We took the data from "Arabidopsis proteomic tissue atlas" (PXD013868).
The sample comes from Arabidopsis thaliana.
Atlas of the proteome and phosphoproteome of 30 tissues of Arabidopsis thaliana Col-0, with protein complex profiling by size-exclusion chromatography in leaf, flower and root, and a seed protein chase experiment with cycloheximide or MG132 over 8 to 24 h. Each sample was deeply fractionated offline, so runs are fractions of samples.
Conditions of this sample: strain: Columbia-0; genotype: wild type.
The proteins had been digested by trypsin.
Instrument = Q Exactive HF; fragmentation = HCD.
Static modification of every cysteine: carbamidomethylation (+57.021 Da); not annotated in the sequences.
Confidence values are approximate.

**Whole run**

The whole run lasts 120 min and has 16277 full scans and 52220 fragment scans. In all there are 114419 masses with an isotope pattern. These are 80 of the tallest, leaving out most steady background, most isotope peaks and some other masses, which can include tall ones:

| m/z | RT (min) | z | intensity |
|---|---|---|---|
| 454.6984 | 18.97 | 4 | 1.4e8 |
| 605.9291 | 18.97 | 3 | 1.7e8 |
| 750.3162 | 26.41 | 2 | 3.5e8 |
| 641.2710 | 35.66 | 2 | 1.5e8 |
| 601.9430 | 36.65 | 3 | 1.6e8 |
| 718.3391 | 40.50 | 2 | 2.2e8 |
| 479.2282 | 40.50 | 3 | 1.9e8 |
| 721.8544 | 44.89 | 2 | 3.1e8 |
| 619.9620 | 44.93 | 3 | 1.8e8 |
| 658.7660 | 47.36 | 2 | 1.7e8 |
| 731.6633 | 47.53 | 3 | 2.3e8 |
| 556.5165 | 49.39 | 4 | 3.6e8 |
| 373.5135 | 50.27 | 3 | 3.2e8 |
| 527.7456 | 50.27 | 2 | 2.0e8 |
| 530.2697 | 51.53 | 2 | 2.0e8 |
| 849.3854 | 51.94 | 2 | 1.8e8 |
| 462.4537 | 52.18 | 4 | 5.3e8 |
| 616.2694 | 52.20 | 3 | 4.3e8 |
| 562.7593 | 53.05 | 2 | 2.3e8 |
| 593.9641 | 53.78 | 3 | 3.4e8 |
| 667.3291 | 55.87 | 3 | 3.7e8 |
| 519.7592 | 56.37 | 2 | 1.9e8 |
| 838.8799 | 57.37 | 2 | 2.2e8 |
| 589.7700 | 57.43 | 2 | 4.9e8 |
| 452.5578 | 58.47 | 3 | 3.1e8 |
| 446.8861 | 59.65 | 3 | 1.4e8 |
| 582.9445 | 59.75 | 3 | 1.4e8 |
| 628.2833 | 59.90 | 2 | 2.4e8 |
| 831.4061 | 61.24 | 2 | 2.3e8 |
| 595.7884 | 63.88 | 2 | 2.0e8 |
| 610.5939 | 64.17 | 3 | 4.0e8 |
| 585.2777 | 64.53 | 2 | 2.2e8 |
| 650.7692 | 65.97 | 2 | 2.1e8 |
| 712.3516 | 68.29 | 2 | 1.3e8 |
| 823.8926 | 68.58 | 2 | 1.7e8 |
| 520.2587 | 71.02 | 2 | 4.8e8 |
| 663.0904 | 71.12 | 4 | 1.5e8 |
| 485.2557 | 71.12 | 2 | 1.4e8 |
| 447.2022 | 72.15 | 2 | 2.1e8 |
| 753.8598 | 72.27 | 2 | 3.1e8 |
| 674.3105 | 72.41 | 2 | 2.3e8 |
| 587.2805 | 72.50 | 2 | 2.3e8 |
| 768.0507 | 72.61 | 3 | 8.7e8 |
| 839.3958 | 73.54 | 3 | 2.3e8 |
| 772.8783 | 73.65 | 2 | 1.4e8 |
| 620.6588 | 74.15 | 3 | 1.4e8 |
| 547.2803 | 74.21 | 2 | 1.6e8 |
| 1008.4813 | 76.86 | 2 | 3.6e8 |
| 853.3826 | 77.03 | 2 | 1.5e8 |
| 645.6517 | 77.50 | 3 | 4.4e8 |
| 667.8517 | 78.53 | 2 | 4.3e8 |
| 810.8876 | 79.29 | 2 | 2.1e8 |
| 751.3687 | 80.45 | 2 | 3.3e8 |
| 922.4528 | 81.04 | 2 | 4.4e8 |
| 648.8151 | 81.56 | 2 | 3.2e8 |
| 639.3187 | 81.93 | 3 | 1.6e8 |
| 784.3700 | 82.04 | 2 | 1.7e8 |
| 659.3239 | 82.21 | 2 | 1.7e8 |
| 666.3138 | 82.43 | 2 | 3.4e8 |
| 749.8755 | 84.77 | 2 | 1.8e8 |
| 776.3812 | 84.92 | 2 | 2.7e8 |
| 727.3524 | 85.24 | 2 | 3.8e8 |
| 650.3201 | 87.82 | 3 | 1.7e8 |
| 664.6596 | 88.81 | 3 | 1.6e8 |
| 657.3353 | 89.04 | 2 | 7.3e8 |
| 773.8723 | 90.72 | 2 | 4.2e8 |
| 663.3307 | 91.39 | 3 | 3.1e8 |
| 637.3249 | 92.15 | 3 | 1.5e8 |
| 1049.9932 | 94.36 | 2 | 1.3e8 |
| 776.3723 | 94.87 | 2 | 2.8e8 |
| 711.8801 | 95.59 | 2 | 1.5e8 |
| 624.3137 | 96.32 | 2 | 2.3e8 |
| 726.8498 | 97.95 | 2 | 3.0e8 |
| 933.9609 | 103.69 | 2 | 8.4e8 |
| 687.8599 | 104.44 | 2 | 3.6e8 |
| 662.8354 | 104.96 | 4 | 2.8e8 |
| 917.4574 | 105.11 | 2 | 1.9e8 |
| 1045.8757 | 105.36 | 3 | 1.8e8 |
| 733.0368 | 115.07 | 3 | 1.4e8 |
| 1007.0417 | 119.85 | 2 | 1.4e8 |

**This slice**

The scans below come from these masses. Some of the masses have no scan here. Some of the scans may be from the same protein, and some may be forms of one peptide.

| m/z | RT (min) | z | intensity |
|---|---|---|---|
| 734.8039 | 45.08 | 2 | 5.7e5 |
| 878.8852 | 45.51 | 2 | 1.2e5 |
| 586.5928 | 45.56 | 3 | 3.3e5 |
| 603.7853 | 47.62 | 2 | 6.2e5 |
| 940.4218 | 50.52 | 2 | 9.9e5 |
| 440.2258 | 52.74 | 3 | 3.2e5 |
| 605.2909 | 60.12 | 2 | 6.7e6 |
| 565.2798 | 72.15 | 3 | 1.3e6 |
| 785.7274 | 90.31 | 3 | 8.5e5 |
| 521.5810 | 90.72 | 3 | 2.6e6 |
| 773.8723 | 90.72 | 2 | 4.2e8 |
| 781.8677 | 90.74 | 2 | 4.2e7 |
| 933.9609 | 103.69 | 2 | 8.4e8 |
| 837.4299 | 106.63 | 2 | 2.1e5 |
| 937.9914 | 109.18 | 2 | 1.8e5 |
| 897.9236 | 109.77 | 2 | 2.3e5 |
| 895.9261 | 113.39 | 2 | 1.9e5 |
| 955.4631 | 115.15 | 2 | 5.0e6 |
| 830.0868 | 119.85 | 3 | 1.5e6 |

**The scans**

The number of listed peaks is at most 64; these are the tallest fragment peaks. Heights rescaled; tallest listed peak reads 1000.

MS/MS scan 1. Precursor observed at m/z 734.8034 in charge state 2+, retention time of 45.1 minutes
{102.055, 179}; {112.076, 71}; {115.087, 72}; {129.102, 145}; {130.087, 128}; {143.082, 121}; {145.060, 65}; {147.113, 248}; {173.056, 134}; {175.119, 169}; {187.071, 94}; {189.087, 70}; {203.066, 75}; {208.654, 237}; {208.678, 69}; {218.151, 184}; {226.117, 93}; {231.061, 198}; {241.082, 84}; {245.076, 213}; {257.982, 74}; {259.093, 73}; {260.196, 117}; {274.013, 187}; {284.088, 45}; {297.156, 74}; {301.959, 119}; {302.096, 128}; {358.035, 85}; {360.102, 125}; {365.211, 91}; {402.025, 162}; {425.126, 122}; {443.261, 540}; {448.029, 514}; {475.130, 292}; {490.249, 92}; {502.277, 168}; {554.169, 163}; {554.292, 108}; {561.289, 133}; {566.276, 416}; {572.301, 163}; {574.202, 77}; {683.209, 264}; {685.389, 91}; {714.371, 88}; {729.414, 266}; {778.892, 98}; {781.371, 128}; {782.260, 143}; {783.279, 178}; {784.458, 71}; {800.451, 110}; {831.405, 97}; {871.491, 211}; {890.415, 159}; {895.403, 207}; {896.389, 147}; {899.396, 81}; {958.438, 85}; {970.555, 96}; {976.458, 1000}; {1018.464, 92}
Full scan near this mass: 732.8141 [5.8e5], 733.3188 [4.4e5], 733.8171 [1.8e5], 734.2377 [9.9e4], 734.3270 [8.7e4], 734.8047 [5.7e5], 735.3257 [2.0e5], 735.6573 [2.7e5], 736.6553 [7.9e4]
Suggested sequence: DDEN(deam)VNSQPFM(ox)R 0.98
From: Ribulose bisphosphate carboxylase large chain (rbcL, O03042) (or a close relative)
What each peak is:
102.06,Imm-E
175.12,y1
203.07,a2
231.06,b2
360.10,b3
475.13,b4
502.28,y4-CH4SO
566.28,y4
574.20,b5
781.37,y6
831.41,y7-CH4SO
895.40,y7
976.46,y8-H2O

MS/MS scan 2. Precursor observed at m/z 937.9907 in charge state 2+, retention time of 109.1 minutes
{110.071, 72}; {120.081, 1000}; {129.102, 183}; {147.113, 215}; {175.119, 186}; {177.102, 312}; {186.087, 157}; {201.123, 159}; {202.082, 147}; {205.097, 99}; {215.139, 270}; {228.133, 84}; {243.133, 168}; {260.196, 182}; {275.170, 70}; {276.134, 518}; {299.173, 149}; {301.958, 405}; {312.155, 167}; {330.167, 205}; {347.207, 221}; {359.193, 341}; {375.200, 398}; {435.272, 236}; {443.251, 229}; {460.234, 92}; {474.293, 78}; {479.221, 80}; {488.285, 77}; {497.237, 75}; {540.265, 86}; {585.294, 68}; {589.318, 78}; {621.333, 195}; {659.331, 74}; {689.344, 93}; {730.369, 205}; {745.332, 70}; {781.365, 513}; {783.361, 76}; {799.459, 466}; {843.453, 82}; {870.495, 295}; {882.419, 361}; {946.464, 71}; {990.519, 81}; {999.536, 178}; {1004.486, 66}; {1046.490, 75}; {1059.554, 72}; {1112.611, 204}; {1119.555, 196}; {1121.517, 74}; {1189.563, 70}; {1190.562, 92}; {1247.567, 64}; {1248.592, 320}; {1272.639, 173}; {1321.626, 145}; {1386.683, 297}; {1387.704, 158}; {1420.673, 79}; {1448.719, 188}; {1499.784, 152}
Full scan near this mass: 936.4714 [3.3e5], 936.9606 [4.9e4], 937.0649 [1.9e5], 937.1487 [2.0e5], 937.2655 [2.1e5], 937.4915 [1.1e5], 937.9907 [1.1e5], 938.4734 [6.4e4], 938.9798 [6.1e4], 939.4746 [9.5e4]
Suggested sequence: AGFVLNCLEAPLDVDIK via the M+1 peak 0.99
From: hypothetical protein (AT9943_LOCUS613, A0A7G2DV64)
What each peak is:
120.08,Imm-F
129.10,y1-H2O
147.11,y1
260.20,y2
276.13,b3
347.21,a4
375.20,b4
474.29,y4
488.29,b5
540.27,int PLDVD
585.29,b6-NH3
589.32,y5
745.33,b7-NH3
799.46,y7
870.50,y8
999.54,y9
1004.49,b9
1112.61,y10
1272.64,y11
1386.68,y12
1499.78,b14

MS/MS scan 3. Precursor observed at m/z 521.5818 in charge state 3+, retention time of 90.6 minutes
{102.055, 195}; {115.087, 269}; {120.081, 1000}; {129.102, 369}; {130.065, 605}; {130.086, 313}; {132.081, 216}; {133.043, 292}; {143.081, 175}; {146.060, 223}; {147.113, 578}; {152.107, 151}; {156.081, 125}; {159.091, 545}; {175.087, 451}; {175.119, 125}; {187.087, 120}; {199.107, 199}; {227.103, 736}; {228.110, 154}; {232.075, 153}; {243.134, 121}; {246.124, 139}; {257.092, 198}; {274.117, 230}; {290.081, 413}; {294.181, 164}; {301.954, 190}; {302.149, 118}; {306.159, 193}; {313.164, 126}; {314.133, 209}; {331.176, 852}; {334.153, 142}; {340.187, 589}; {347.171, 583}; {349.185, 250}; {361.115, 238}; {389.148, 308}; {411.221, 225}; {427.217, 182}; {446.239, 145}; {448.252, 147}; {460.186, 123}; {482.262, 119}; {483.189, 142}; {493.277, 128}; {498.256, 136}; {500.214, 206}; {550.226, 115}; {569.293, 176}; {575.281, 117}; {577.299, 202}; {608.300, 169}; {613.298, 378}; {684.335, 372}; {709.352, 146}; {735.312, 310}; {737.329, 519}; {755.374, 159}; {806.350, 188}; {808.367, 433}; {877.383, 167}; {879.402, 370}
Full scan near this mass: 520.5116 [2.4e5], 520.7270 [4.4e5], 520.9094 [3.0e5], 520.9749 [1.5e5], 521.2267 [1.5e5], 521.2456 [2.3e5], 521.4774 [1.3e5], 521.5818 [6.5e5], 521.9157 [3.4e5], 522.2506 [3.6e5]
Suggested sequence: WSPELAAACEVW(ox)K 0.90
From: Ribulose bisphosphate carboxylase large chain (rbcL, O03042)
What each peak is:
102.06,Imm-E
129.10,y1-H2O
130.09,y1-NH3
133.04,Imm-C(cam)
147.11,y1
159.09,Imm-W
246.12,a2
274.12,b2
314.13,int SPE
331.18,y2-H2O
340.19,int PEL
349.19,y2
361.12,int ACE
389.15,int CEV
411.22,int PELA
427.22,int SPEL
448.25,y3
460.19,int ACEV
482.26,int PELAA
500.21,b4
577.30,y4
613.30,b5
684.34,b6
737.33,y5
755.37,b7
808.37,y6
879.40,y7

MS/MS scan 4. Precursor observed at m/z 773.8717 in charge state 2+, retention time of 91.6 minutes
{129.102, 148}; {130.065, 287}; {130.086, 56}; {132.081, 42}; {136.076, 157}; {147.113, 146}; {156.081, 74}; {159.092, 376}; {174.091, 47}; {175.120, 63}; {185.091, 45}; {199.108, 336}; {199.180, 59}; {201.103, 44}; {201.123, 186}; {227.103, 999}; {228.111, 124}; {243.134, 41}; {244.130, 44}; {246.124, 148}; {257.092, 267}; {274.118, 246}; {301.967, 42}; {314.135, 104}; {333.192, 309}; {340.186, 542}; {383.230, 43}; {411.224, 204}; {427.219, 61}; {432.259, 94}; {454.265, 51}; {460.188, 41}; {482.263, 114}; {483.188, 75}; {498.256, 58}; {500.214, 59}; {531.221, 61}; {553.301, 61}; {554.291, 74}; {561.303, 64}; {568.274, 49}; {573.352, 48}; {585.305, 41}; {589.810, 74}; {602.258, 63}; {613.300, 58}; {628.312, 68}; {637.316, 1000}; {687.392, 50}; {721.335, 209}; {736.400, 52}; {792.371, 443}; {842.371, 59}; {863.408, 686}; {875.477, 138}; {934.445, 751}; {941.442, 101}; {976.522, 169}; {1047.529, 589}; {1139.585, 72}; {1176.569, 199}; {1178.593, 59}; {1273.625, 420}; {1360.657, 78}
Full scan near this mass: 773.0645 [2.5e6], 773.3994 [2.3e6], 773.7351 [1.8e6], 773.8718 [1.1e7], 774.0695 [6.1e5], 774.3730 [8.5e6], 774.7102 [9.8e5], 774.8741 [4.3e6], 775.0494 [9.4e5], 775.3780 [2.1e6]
Relative to scan 3, this peptide measures about 15.99 Da lighter. Shared peaks include scan 3's b2, b4, b5 and y1. Moved by the same mass: that scan's y2 to 333.19, y3 to 432.26, y4 to 561.30, y5 to 721.34, y6 to 792.37.
Suggested sequence: WSPELAAACEVWK 0.99
From: Ribulose bisphosphate carboxylase large chain (rbcL, O03042)
What each peak is:
129.10,y1-H2O
130.09,y1-NH3
147.11,y1
159.09,Imm-W
185.09,int SP
199.11,int PE-CO
227.10,int PE
243.13,int EL
246.12,a2
274.12,b2
314.14,int SPE
333.19,y2
340.19,int PEL
411.22,int PELA
427.22,int SPEL
432.26,y3
460.19,int ACEV
482.26,int PELAA
500.21,b4
553.30,int PELAAA
561.30,y4
585.31,a5
613.30,b5
628.31,y11-H2O(2+)
637.32,y11(2+)
721.34,y5
792.37,y6
863.41,y7
934.45,y8
1047.53,y9
1176.57,y10
1273.63,y11
1360.66,y12

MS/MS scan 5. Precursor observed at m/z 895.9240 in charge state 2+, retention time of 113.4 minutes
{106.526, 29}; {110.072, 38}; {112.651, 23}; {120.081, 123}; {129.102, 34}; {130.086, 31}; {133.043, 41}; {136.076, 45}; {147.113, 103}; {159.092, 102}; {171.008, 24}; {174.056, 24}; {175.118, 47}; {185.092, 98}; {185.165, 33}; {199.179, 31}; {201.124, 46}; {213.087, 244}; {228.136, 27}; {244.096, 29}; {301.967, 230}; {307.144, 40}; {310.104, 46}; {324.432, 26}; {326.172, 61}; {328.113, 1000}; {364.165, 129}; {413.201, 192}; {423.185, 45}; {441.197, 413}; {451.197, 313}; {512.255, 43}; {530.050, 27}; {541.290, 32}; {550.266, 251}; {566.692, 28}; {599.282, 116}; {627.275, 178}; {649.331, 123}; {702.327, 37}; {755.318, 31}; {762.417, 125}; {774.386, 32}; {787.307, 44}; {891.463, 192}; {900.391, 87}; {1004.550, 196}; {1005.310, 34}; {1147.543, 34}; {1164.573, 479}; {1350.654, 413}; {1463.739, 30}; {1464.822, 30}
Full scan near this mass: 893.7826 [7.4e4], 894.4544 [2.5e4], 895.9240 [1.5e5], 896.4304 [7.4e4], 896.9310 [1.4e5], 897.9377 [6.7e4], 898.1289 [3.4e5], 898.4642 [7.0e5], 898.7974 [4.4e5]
Suggested sequence: DPDLWCLELVVSGCK 0.99
From: Spindle assembly abnormal protein (DUF620) (BDR8, F4K243)
What each peak is:
129.10,y1-H2O
130.09,y1-NH3
133.04,Imm-C(cam)
147.11,y1
159.09,Imm-W
185.09,a2
213.09,b2
307.14,y2
310.10,b3-H2O
326.17,int PDL
328.11,b3
364.17,y3
413.20,a4
423.19,b4-H2O
441.20,b4
451.20,y4
550.27,y5
599.28,a5
627.28,b5
649.33,y6
762.42,y7
787.31,b6
891.46,y8
900.39,b7
1004.55,y9
1147.54,y10-NH3
1164.57,y10
1350.65,y11
1463.74,y12

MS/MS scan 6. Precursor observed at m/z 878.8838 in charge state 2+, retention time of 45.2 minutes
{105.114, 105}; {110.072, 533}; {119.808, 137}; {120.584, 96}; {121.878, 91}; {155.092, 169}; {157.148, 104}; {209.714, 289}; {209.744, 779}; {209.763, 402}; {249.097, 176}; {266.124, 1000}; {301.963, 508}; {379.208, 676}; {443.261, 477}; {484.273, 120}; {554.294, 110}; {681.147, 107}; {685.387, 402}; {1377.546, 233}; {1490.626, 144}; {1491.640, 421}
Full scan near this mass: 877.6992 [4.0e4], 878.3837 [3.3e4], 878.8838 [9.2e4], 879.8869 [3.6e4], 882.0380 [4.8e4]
Suggested sequence: HQIESDSSSAYGDGFR via the M+1 peak 0.60
From: Protein DA1-related 1 (DAR1, Q8W4F0), if the peptide is right
What each peak is:
110.07,Imm-H
249.10,b2-NH3
266.12,b2
379.21,b3
1377.55,b13
1490.63,y14
1491.64,y14 isotope

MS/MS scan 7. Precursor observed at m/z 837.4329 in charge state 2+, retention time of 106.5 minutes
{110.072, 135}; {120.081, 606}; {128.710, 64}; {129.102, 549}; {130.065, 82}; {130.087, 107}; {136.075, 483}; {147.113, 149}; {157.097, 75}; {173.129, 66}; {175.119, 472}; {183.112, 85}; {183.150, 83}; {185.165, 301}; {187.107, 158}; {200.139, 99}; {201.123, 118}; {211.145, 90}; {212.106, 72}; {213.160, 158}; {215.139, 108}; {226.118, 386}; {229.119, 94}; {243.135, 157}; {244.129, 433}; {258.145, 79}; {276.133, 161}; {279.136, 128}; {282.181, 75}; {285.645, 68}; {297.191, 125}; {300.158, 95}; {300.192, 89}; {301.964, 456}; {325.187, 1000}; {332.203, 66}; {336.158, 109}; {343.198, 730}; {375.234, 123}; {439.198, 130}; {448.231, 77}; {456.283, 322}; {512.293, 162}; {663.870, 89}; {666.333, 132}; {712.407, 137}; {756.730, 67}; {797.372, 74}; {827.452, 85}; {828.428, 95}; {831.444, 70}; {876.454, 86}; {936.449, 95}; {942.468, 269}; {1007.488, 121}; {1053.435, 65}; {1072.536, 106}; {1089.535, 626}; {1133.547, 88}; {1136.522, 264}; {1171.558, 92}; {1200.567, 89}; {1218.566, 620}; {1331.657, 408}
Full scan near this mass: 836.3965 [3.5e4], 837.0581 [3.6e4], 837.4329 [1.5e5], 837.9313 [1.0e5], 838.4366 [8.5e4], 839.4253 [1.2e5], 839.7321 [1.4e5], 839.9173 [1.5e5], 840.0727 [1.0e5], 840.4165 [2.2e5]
Suggested sequence: (carb)-ISVLEFDDSIHSLR 0.90
From: Cleavage and polyadenylation specificity factor subunit 1 (CPSF160, Q9FGR0)
What each peak is:
110.07,Imm-H
120.08,Imm-F
129.10,a1
157.10,b1
173.13,int SI-CO
175.12,y1
183.11,int SI-H2O
185.17,int VL-CO
187.11,int SV
201.12,int SI
213.16,int VL
215.14,int LE-CO
226.12,b2-H2O
243.14,int LE
244.13,b2
282.18,int SVL-H2O
300.19,int SVL
325.19,b3-H2O
343.20,b3
375.23,y3
456.28,b4
512.29,y4
666.33,y11(2+)
712.41,y6
828.43,parent-H2O(2+)
942.47,y8
1089.54,y9
1200.57,y10-H2O
1218.57,y10
1331.66,y11

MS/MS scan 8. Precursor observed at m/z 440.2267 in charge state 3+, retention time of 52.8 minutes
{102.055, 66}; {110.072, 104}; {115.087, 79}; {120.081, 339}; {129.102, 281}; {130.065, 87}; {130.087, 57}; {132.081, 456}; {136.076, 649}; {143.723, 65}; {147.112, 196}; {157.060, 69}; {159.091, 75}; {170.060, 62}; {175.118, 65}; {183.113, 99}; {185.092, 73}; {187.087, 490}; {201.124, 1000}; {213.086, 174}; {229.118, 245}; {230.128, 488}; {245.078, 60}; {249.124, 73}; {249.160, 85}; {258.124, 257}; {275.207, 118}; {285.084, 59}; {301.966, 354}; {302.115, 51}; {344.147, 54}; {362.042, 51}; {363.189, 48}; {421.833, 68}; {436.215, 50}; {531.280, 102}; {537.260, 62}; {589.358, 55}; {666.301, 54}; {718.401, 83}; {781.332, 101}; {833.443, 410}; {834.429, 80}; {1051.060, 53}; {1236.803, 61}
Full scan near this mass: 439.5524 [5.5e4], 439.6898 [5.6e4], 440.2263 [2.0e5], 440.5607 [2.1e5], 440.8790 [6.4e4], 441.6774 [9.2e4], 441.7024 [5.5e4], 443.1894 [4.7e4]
Suggested sequence: AWDLDENTVKK 0.99
From: hypothetical protein (AT9943_LOCUS613, A0A7G2DV64)
What each peak is:
102.06,Imm-E
129.10,y1-H2O
130.09,y1-NH3
147.11,y1
159.09,Imm-W
230.13,a2
258.12,b2
275.21,y2
344.15,int DLD
531.28,y9(2+)
589.36,y5
718.40,y6
833.44,y7

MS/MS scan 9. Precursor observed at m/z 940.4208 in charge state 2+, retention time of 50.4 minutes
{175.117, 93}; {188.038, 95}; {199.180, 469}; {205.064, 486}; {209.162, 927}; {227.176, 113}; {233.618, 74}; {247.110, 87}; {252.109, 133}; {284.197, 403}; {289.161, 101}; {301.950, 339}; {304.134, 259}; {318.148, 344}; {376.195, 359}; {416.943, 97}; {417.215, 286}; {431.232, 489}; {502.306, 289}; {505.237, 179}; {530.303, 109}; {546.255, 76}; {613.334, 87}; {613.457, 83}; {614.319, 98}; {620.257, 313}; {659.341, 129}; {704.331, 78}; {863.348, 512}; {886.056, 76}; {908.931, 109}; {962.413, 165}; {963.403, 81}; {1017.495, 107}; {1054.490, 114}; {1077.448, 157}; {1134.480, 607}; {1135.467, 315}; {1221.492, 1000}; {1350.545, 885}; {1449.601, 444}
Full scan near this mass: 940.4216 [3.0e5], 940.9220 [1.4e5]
Suggested sequence: ILGM(ox)VESGDVNEDESNR 0.99
From: COP1-interactive protein 1 (CIP1, F4JZY1)
What each peak is:
175.12,y1
199.18,a2
205.06,int GM(ox)
209.16,b2-H2O
227.18,b2
247.11,int M(ox)V
284.20,b3
289.16,y2
304.13,int GM(ox)V
318.15,int LGM(ox)
376.20,y3
417.22,int LGM(ox)V
431.23,b4
502.31,a5
505.24,y4
530.30,b5
620.26,y5
659.34,b6
863.35,y7
962.41,y8
1017.50,b10
1077.45,y9
1134.48,y10
1221.49,y11
1350.55,y12
1449.60,y13

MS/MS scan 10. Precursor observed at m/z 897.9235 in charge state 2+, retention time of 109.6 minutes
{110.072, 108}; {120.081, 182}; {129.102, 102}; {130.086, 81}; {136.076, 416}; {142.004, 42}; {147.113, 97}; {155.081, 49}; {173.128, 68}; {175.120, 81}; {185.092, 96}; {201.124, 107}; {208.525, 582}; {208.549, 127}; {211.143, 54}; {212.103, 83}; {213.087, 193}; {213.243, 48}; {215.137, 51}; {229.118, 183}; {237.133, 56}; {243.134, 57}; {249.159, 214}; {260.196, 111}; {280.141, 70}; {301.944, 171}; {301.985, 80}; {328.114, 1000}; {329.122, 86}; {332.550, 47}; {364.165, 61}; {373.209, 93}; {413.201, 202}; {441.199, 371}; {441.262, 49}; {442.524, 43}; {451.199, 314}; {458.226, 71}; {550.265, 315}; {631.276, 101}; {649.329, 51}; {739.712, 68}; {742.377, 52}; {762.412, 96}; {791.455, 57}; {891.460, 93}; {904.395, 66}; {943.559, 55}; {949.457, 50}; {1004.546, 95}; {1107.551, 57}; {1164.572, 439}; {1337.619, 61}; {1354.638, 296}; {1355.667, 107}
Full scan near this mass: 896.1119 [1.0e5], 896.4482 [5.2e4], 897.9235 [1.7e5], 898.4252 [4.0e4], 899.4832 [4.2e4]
Relative to scan 5, the neutral mass is about 4.00 Da heavier. Recurring here: that scan's y3, y4, y5, y6, y7, y8, y9 and y10. Shifted by that mass: that scan's b5 to 631.28, b7 to 904.40, y11 to 1354.64.
Suggested sequence: DPDLW(kyn)CLELVVSGCK 0.90
From: Spindle assembly abnormal protein (DUF620) (BDR8, F4K243)
What each peak is:
129.10,y1-H2O
130.09,y1-NH3
147.11,y1
185.09,a2
201.12,int DL-CO
213.09,b2
215.14,int LE-CO
229.12,int DL
243.13,int LE
328.11,b3
364.17,y3
413.20,a4
441.20,b4
451.20,y4
550.27,y5
631.28,b5
649.33,y6
762.41,y7
891.46,y8
904.40,b7
1004.55,y9
1164.57,y10
1337.62,y11-NH3
1354.64,y11

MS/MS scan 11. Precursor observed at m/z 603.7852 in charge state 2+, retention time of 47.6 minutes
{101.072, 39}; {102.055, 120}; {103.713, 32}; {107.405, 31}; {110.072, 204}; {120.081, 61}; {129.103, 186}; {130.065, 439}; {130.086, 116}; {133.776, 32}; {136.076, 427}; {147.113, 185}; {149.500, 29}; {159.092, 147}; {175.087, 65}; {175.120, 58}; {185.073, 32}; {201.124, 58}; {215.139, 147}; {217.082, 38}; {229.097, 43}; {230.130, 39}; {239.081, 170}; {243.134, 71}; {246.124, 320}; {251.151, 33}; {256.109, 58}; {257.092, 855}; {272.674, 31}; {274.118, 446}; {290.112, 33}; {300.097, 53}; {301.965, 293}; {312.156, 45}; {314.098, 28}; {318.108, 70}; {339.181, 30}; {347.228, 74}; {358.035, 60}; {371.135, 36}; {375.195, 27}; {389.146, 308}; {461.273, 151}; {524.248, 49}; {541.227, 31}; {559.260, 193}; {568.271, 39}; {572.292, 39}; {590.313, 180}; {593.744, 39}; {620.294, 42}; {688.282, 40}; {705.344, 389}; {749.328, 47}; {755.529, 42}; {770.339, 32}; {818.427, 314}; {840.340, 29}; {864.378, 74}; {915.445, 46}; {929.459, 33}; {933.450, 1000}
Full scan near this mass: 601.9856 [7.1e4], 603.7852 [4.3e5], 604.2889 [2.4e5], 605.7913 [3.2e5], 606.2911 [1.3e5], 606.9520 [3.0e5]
Suggested sequence: AW(ox)DLDENTVK 0.90
From: hypothetical protein (AT9943_LOCUS613, A0A7G2DV64)
What each peak is:
102.06,Imm-E
129.10,y1-H2O
130.09,y1-NH3
147.11,y1
159.09,Imm-W
201.12,int TV
246.12,a2
256.11,b2-H2O
274.12,b2
290.11,int W(ox)D-CO
318.11,int W(ox)D
347.23,y3
371.14,b3-H2O
389.15,b3
461.27,y4
559.26,y9-H2O(2+)
568.27,y9(2+)
590.31,y5
705.34,y6
818.43,y7
915.45,y8-H2O
933.45,y8

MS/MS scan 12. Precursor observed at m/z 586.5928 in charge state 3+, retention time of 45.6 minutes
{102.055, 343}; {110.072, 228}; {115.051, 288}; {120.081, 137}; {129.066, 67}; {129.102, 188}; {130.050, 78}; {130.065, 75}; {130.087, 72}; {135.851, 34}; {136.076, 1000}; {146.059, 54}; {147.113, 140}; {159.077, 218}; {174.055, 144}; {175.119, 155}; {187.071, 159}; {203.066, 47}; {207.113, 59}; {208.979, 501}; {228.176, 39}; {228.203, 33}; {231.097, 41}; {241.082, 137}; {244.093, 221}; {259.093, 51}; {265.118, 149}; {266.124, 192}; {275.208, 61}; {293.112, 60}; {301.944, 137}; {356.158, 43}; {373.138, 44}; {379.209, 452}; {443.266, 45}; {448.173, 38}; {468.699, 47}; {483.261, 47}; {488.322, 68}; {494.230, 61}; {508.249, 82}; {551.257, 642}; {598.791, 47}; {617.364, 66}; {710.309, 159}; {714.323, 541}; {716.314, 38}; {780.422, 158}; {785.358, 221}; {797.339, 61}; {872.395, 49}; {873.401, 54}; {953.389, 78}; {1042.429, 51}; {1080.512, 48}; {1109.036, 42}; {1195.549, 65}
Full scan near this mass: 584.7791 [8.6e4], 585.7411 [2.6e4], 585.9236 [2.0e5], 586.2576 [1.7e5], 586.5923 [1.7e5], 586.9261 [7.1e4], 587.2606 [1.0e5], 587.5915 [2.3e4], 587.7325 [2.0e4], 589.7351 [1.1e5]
Suggested sequence: HQIESDSSSAYGDGFR via the M+2 peak 0.99
From: Protein DA1-related 1 (DAR1, Q8W4F0)
What each peak is:
102.06,Imm-E
110.07,Imm-H
120.08,Imm-F
136.08,Imm-Y
159.08,int SA
175.12,y1
203.07,int SD
266.12,b2
379.21,b3
494.23,y4
508.25,b4
551.26,y5
710.31,b6
714.32,y6
785.36,y7
797.34,b7
872.40,y8
873.40,y8 isotope
953.39,b9-H2O
1042.43,b10

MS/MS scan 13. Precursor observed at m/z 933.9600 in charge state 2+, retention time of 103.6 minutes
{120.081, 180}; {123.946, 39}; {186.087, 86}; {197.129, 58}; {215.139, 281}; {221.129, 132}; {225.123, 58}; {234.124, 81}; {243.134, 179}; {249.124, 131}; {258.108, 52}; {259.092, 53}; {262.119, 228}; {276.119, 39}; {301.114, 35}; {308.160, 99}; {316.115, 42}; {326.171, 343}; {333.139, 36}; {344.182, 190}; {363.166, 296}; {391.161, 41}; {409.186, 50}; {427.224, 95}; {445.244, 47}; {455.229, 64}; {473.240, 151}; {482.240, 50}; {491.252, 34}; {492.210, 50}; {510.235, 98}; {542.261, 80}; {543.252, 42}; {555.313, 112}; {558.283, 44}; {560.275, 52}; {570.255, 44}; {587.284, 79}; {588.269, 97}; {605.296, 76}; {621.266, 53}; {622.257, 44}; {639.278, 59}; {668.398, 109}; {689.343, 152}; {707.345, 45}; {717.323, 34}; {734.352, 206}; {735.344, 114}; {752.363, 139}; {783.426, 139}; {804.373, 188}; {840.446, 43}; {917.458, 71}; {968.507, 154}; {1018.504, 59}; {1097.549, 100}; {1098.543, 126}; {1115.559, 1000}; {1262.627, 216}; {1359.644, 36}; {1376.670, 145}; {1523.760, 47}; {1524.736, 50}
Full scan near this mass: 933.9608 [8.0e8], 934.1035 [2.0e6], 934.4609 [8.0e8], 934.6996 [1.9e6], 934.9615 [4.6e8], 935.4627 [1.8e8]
Suggested sequence: EITFNFPTIDKLDGQE 0.99
From: Ribulose bisphosphate carboxylase large chain (rbcL, O03042)
What each peak is:
120.08,Imm-F
186.09,int GQ
215.14,a2
221.13,int TF-CO
225.12,b2-H2O
234.12,int FN-CO
243.13,b2
249.12,int TF
258.11,y2-H2O
259.09,y2-NH3
262.12,int FN
276.12,y2
301.11,int DGQ
316.12,y3-NH3
326.17,b3-H2O
333.14,y3
344.18,b3
363.17,int TFN
409.19,int FNF
473.24,b4-H2O
491.25,b4
510.24,int TFNF
555.31,int PTIDK
558.28,y10(2+)
587.28,b5-H2O
588.27,b5-NH3
605.30,b5
668.40,int PTIDKL
689.34,y6
734.35,b6-H2O
752.36,b6
804.37,y7
917.46,y8
1018.50,y9
1097.55,y10-H2O
1115.56,y10
1262.63,y11
1359.64,y12-NH3
1376.67,y12

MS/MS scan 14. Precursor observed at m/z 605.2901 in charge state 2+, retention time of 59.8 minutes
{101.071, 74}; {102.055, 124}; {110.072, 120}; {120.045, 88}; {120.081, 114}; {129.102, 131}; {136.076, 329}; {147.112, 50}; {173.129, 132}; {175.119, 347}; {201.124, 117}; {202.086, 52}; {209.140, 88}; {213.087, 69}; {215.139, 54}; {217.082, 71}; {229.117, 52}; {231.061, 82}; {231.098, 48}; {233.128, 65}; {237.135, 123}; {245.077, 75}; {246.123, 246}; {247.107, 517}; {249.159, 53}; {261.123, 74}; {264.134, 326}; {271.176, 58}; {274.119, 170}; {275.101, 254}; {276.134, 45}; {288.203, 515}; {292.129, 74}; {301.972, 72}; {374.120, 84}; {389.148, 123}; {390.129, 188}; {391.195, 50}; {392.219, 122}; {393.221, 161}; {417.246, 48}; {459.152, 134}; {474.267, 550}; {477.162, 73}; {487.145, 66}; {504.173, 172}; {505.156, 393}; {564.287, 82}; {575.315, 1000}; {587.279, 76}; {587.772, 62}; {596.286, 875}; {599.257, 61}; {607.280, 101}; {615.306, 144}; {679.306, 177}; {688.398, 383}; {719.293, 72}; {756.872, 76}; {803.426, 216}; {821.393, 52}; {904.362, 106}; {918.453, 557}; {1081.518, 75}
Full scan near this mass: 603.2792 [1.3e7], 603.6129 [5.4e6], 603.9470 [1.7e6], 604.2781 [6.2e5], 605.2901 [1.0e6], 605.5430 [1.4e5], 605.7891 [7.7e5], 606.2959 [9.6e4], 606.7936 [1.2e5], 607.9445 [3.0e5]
Suggested sequence: QYDDLTGEIR 0.99
From: COP1-interactive protein 1 (CIP1, F4JZY1)
What each peak is:
101.07,a1
102.06,Imm-E
136.08,Imm-Y
175.12,y1
201.12,int DL-CO
215.14,int LT
229.12,int DL
231.06,int DD
264.13,a2
271.18,y2-NH3
274.12,b2-H2O
275.10,b2-NH3
288.20,y2
292.13,b2
389.15,b3-H2O
390.13,b3-NH3
417.25,y3
474.27,y4
504.17,b4-H2O
505.16,b4-NH3
575.32,y5
596.29,parent-H2O(2+)
688.40,y6
719.29,b6-NH3
803.43,y7
904.36,b8-H2O
918.45,y8
1081.52,y9

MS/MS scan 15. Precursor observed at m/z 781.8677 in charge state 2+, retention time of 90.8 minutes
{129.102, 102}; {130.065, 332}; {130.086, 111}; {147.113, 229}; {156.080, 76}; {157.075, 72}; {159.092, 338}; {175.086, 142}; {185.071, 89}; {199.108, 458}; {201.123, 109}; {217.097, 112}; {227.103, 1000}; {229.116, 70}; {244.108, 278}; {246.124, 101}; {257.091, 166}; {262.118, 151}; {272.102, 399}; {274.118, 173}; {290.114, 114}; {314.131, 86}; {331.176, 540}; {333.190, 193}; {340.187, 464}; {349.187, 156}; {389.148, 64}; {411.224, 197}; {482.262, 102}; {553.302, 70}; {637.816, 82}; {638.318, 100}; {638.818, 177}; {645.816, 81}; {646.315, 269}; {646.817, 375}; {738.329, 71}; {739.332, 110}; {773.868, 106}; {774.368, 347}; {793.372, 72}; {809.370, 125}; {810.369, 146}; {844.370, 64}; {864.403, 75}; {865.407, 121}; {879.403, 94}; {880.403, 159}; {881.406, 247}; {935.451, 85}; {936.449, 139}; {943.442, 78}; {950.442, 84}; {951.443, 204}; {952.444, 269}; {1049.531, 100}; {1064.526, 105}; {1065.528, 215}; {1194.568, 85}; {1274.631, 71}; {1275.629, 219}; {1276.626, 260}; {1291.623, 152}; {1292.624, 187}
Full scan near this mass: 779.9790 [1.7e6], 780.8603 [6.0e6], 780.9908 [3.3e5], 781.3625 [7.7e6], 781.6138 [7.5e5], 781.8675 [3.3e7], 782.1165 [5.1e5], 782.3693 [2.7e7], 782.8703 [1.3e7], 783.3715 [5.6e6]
Suggested sequence: WSPELAAACEVW(ox)K 0.40
From: Ribulose bisphosphate carboxylase large chain (rbcL, O03042), if the peptide is right
What each peak is:
129.10,y1-H2O
130.09,y1-NH3
147.11,y1
159.09,Imm-W
246.12,a2
274.12,b2
331.18,y2-H2O
349.19,y2
879.40,y7
950.44,y8

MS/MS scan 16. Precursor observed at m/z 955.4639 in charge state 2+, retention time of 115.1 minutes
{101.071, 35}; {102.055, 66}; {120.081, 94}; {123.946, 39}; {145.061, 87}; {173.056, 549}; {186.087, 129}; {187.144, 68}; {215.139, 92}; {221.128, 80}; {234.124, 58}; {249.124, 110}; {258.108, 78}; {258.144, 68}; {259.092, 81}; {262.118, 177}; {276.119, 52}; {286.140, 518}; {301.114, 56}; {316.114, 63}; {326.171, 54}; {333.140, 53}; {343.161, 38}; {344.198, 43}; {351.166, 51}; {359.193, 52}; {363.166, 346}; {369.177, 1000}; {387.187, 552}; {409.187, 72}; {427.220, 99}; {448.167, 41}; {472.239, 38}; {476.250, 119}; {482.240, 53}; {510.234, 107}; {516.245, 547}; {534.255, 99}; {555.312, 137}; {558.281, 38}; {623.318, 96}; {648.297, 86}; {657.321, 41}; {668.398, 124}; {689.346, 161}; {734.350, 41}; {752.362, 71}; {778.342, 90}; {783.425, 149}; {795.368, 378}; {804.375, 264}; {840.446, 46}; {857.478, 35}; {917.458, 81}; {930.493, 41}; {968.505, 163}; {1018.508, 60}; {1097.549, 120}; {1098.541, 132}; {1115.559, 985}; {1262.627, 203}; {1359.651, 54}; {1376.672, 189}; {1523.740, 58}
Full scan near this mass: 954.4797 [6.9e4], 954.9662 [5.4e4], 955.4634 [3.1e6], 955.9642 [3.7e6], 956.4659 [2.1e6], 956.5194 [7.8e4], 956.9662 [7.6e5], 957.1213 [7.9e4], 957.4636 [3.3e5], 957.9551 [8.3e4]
Against scan 13, the neutral mass is about 43.01 Da heavier. The peaks in common include that scan's y6, y7, y8, y9, y10, y10(2+), y11 and y12. Shifted by that mass: scan 13's b2 to 286.14, b3 to 387.19, b4 to 534.26, b5 to 648.30, b6 to 795.37.
Suggested sequence: (carb)-EITFNFPTIDKLDGQE 0.90
From: Ribulose bisphosphate carboxylase large chain (rbcL, O03042)
What each peak is:
101.07,Imm-Q
102.06,Imm-E
120.08,Imm-F
145.06,a1
173.06,b1
186.09,int GQ
187.14,int IT-CO
215.14,int IT
221.13,int TF-CO
234.12,int FN-CO
249.12,int TF
258.11,y2-H2O
258.14,a2
259.09,y2-NH3
262.12,int FN
276.12,y2
286.14,b2
301.11,int DGQ
316.11,y3-NH3
333.14,y3
359.19,a3
363.17,int TFN
369.18,b3-H2O
387.19,b3
409.19,int FNF
427.22,int PTID
448.17,y4
472.24,int DKLD
476.25,int ITFN
510.23,int TFNF
516.25,b4-H2O
534.26,b4
555.31,int PTIDK
558.28,y10(2+)
648.30,b5
668.40,int PTIDKL
689.35,y6
778.34,b6-NH3
795.37,b6
804.38,y7
917.46,y8
1018.51,y9
1097.55,y10-H2O
1098.54,y10-NH3
1115.56,y10
1262.63,y11
1359.65,y12-NH3
1376.67,y12
1523.74,y13

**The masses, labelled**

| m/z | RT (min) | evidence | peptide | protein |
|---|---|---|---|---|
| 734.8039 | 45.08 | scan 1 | DDEN(deam)VNSQPFM(ox)R | rbcL (or a close relative) |
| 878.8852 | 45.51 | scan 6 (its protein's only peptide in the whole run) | HQIESDSSSAYGDGFR via the M+1 peak (uncertain) | DAR1, if the peptide is right (rests on one peptide) |
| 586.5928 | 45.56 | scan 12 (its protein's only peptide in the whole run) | HQIESDSSSAYGDGFR via the M+2 peak | DAR1 (rests on one peptide) |
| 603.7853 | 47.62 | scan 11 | AW(ox)DLDENTVK | hypothetical protein (A0A7G2DV64) |
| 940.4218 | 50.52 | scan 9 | ILGM(ox)VESGDVNEDESNR | CIP1 |
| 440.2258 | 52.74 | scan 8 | AWDLDENTVKK | hypothetical protein (A0A7G2DV64) |
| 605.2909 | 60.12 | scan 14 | QYDDLTGEIR | CIP1 |
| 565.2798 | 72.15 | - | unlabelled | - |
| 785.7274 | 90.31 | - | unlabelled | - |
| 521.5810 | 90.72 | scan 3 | WSPELAAACEVW(ox)K | rbcL |
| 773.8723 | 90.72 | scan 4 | WSPELAAACEVWK | rbcL |
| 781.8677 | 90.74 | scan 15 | WSPELAAACEVW(ox)K (only a guess) | rbcL, if the peptide is right |
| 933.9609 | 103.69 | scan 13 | EITFNFPTIDKLDGQE | rbcL |
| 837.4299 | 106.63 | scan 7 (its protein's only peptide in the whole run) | (carb)-ISVLEFDDSIHSLR | CPSF160 (rests on one peptide) |
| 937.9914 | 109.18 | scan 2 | AGFVLNCLEAPLDVDIK via the M+1 peak | hypothetical protein (A0A7G2DV64) |
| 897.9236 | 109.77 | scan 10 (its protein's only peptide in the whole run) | DPDLW(kyn)CLELVVSGCK | BDR8 (rests on one peptide) |
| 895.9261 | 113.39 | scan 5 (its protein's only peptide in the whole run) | DPDLWCLELVVSGCK | BDR8 (rests on one peptide) |
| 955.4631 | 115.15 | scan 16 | (carb)-EITFNFPTIDKLDGQE | rbcL |
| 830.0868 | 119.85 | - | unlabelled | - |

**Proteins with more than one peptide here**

- Scans 1, 3, 4, 13 and 16: 3 peptides of Ribulose bisphosphate carboxylase large chain (rbcL, O03042). These scans cover residues 202-213 and 451-479 of its 479 residues. 1 of the peptides could also come from a close relative. Scan 15 may belong here too.
- Scans 2, 8 and 11: 3 peptides of hypothetical protein (AT9943_LOCUS613, A0A7G2DV64). These scans cover residues 148-158 and 186-202 of its 703 residues.
- Scans 9 and 14: 2 peptides of COP1-interactive protein 1 (CIP1, F4JZY1). These scans cover residues 40-56 and 76-85 of its 1586 residues.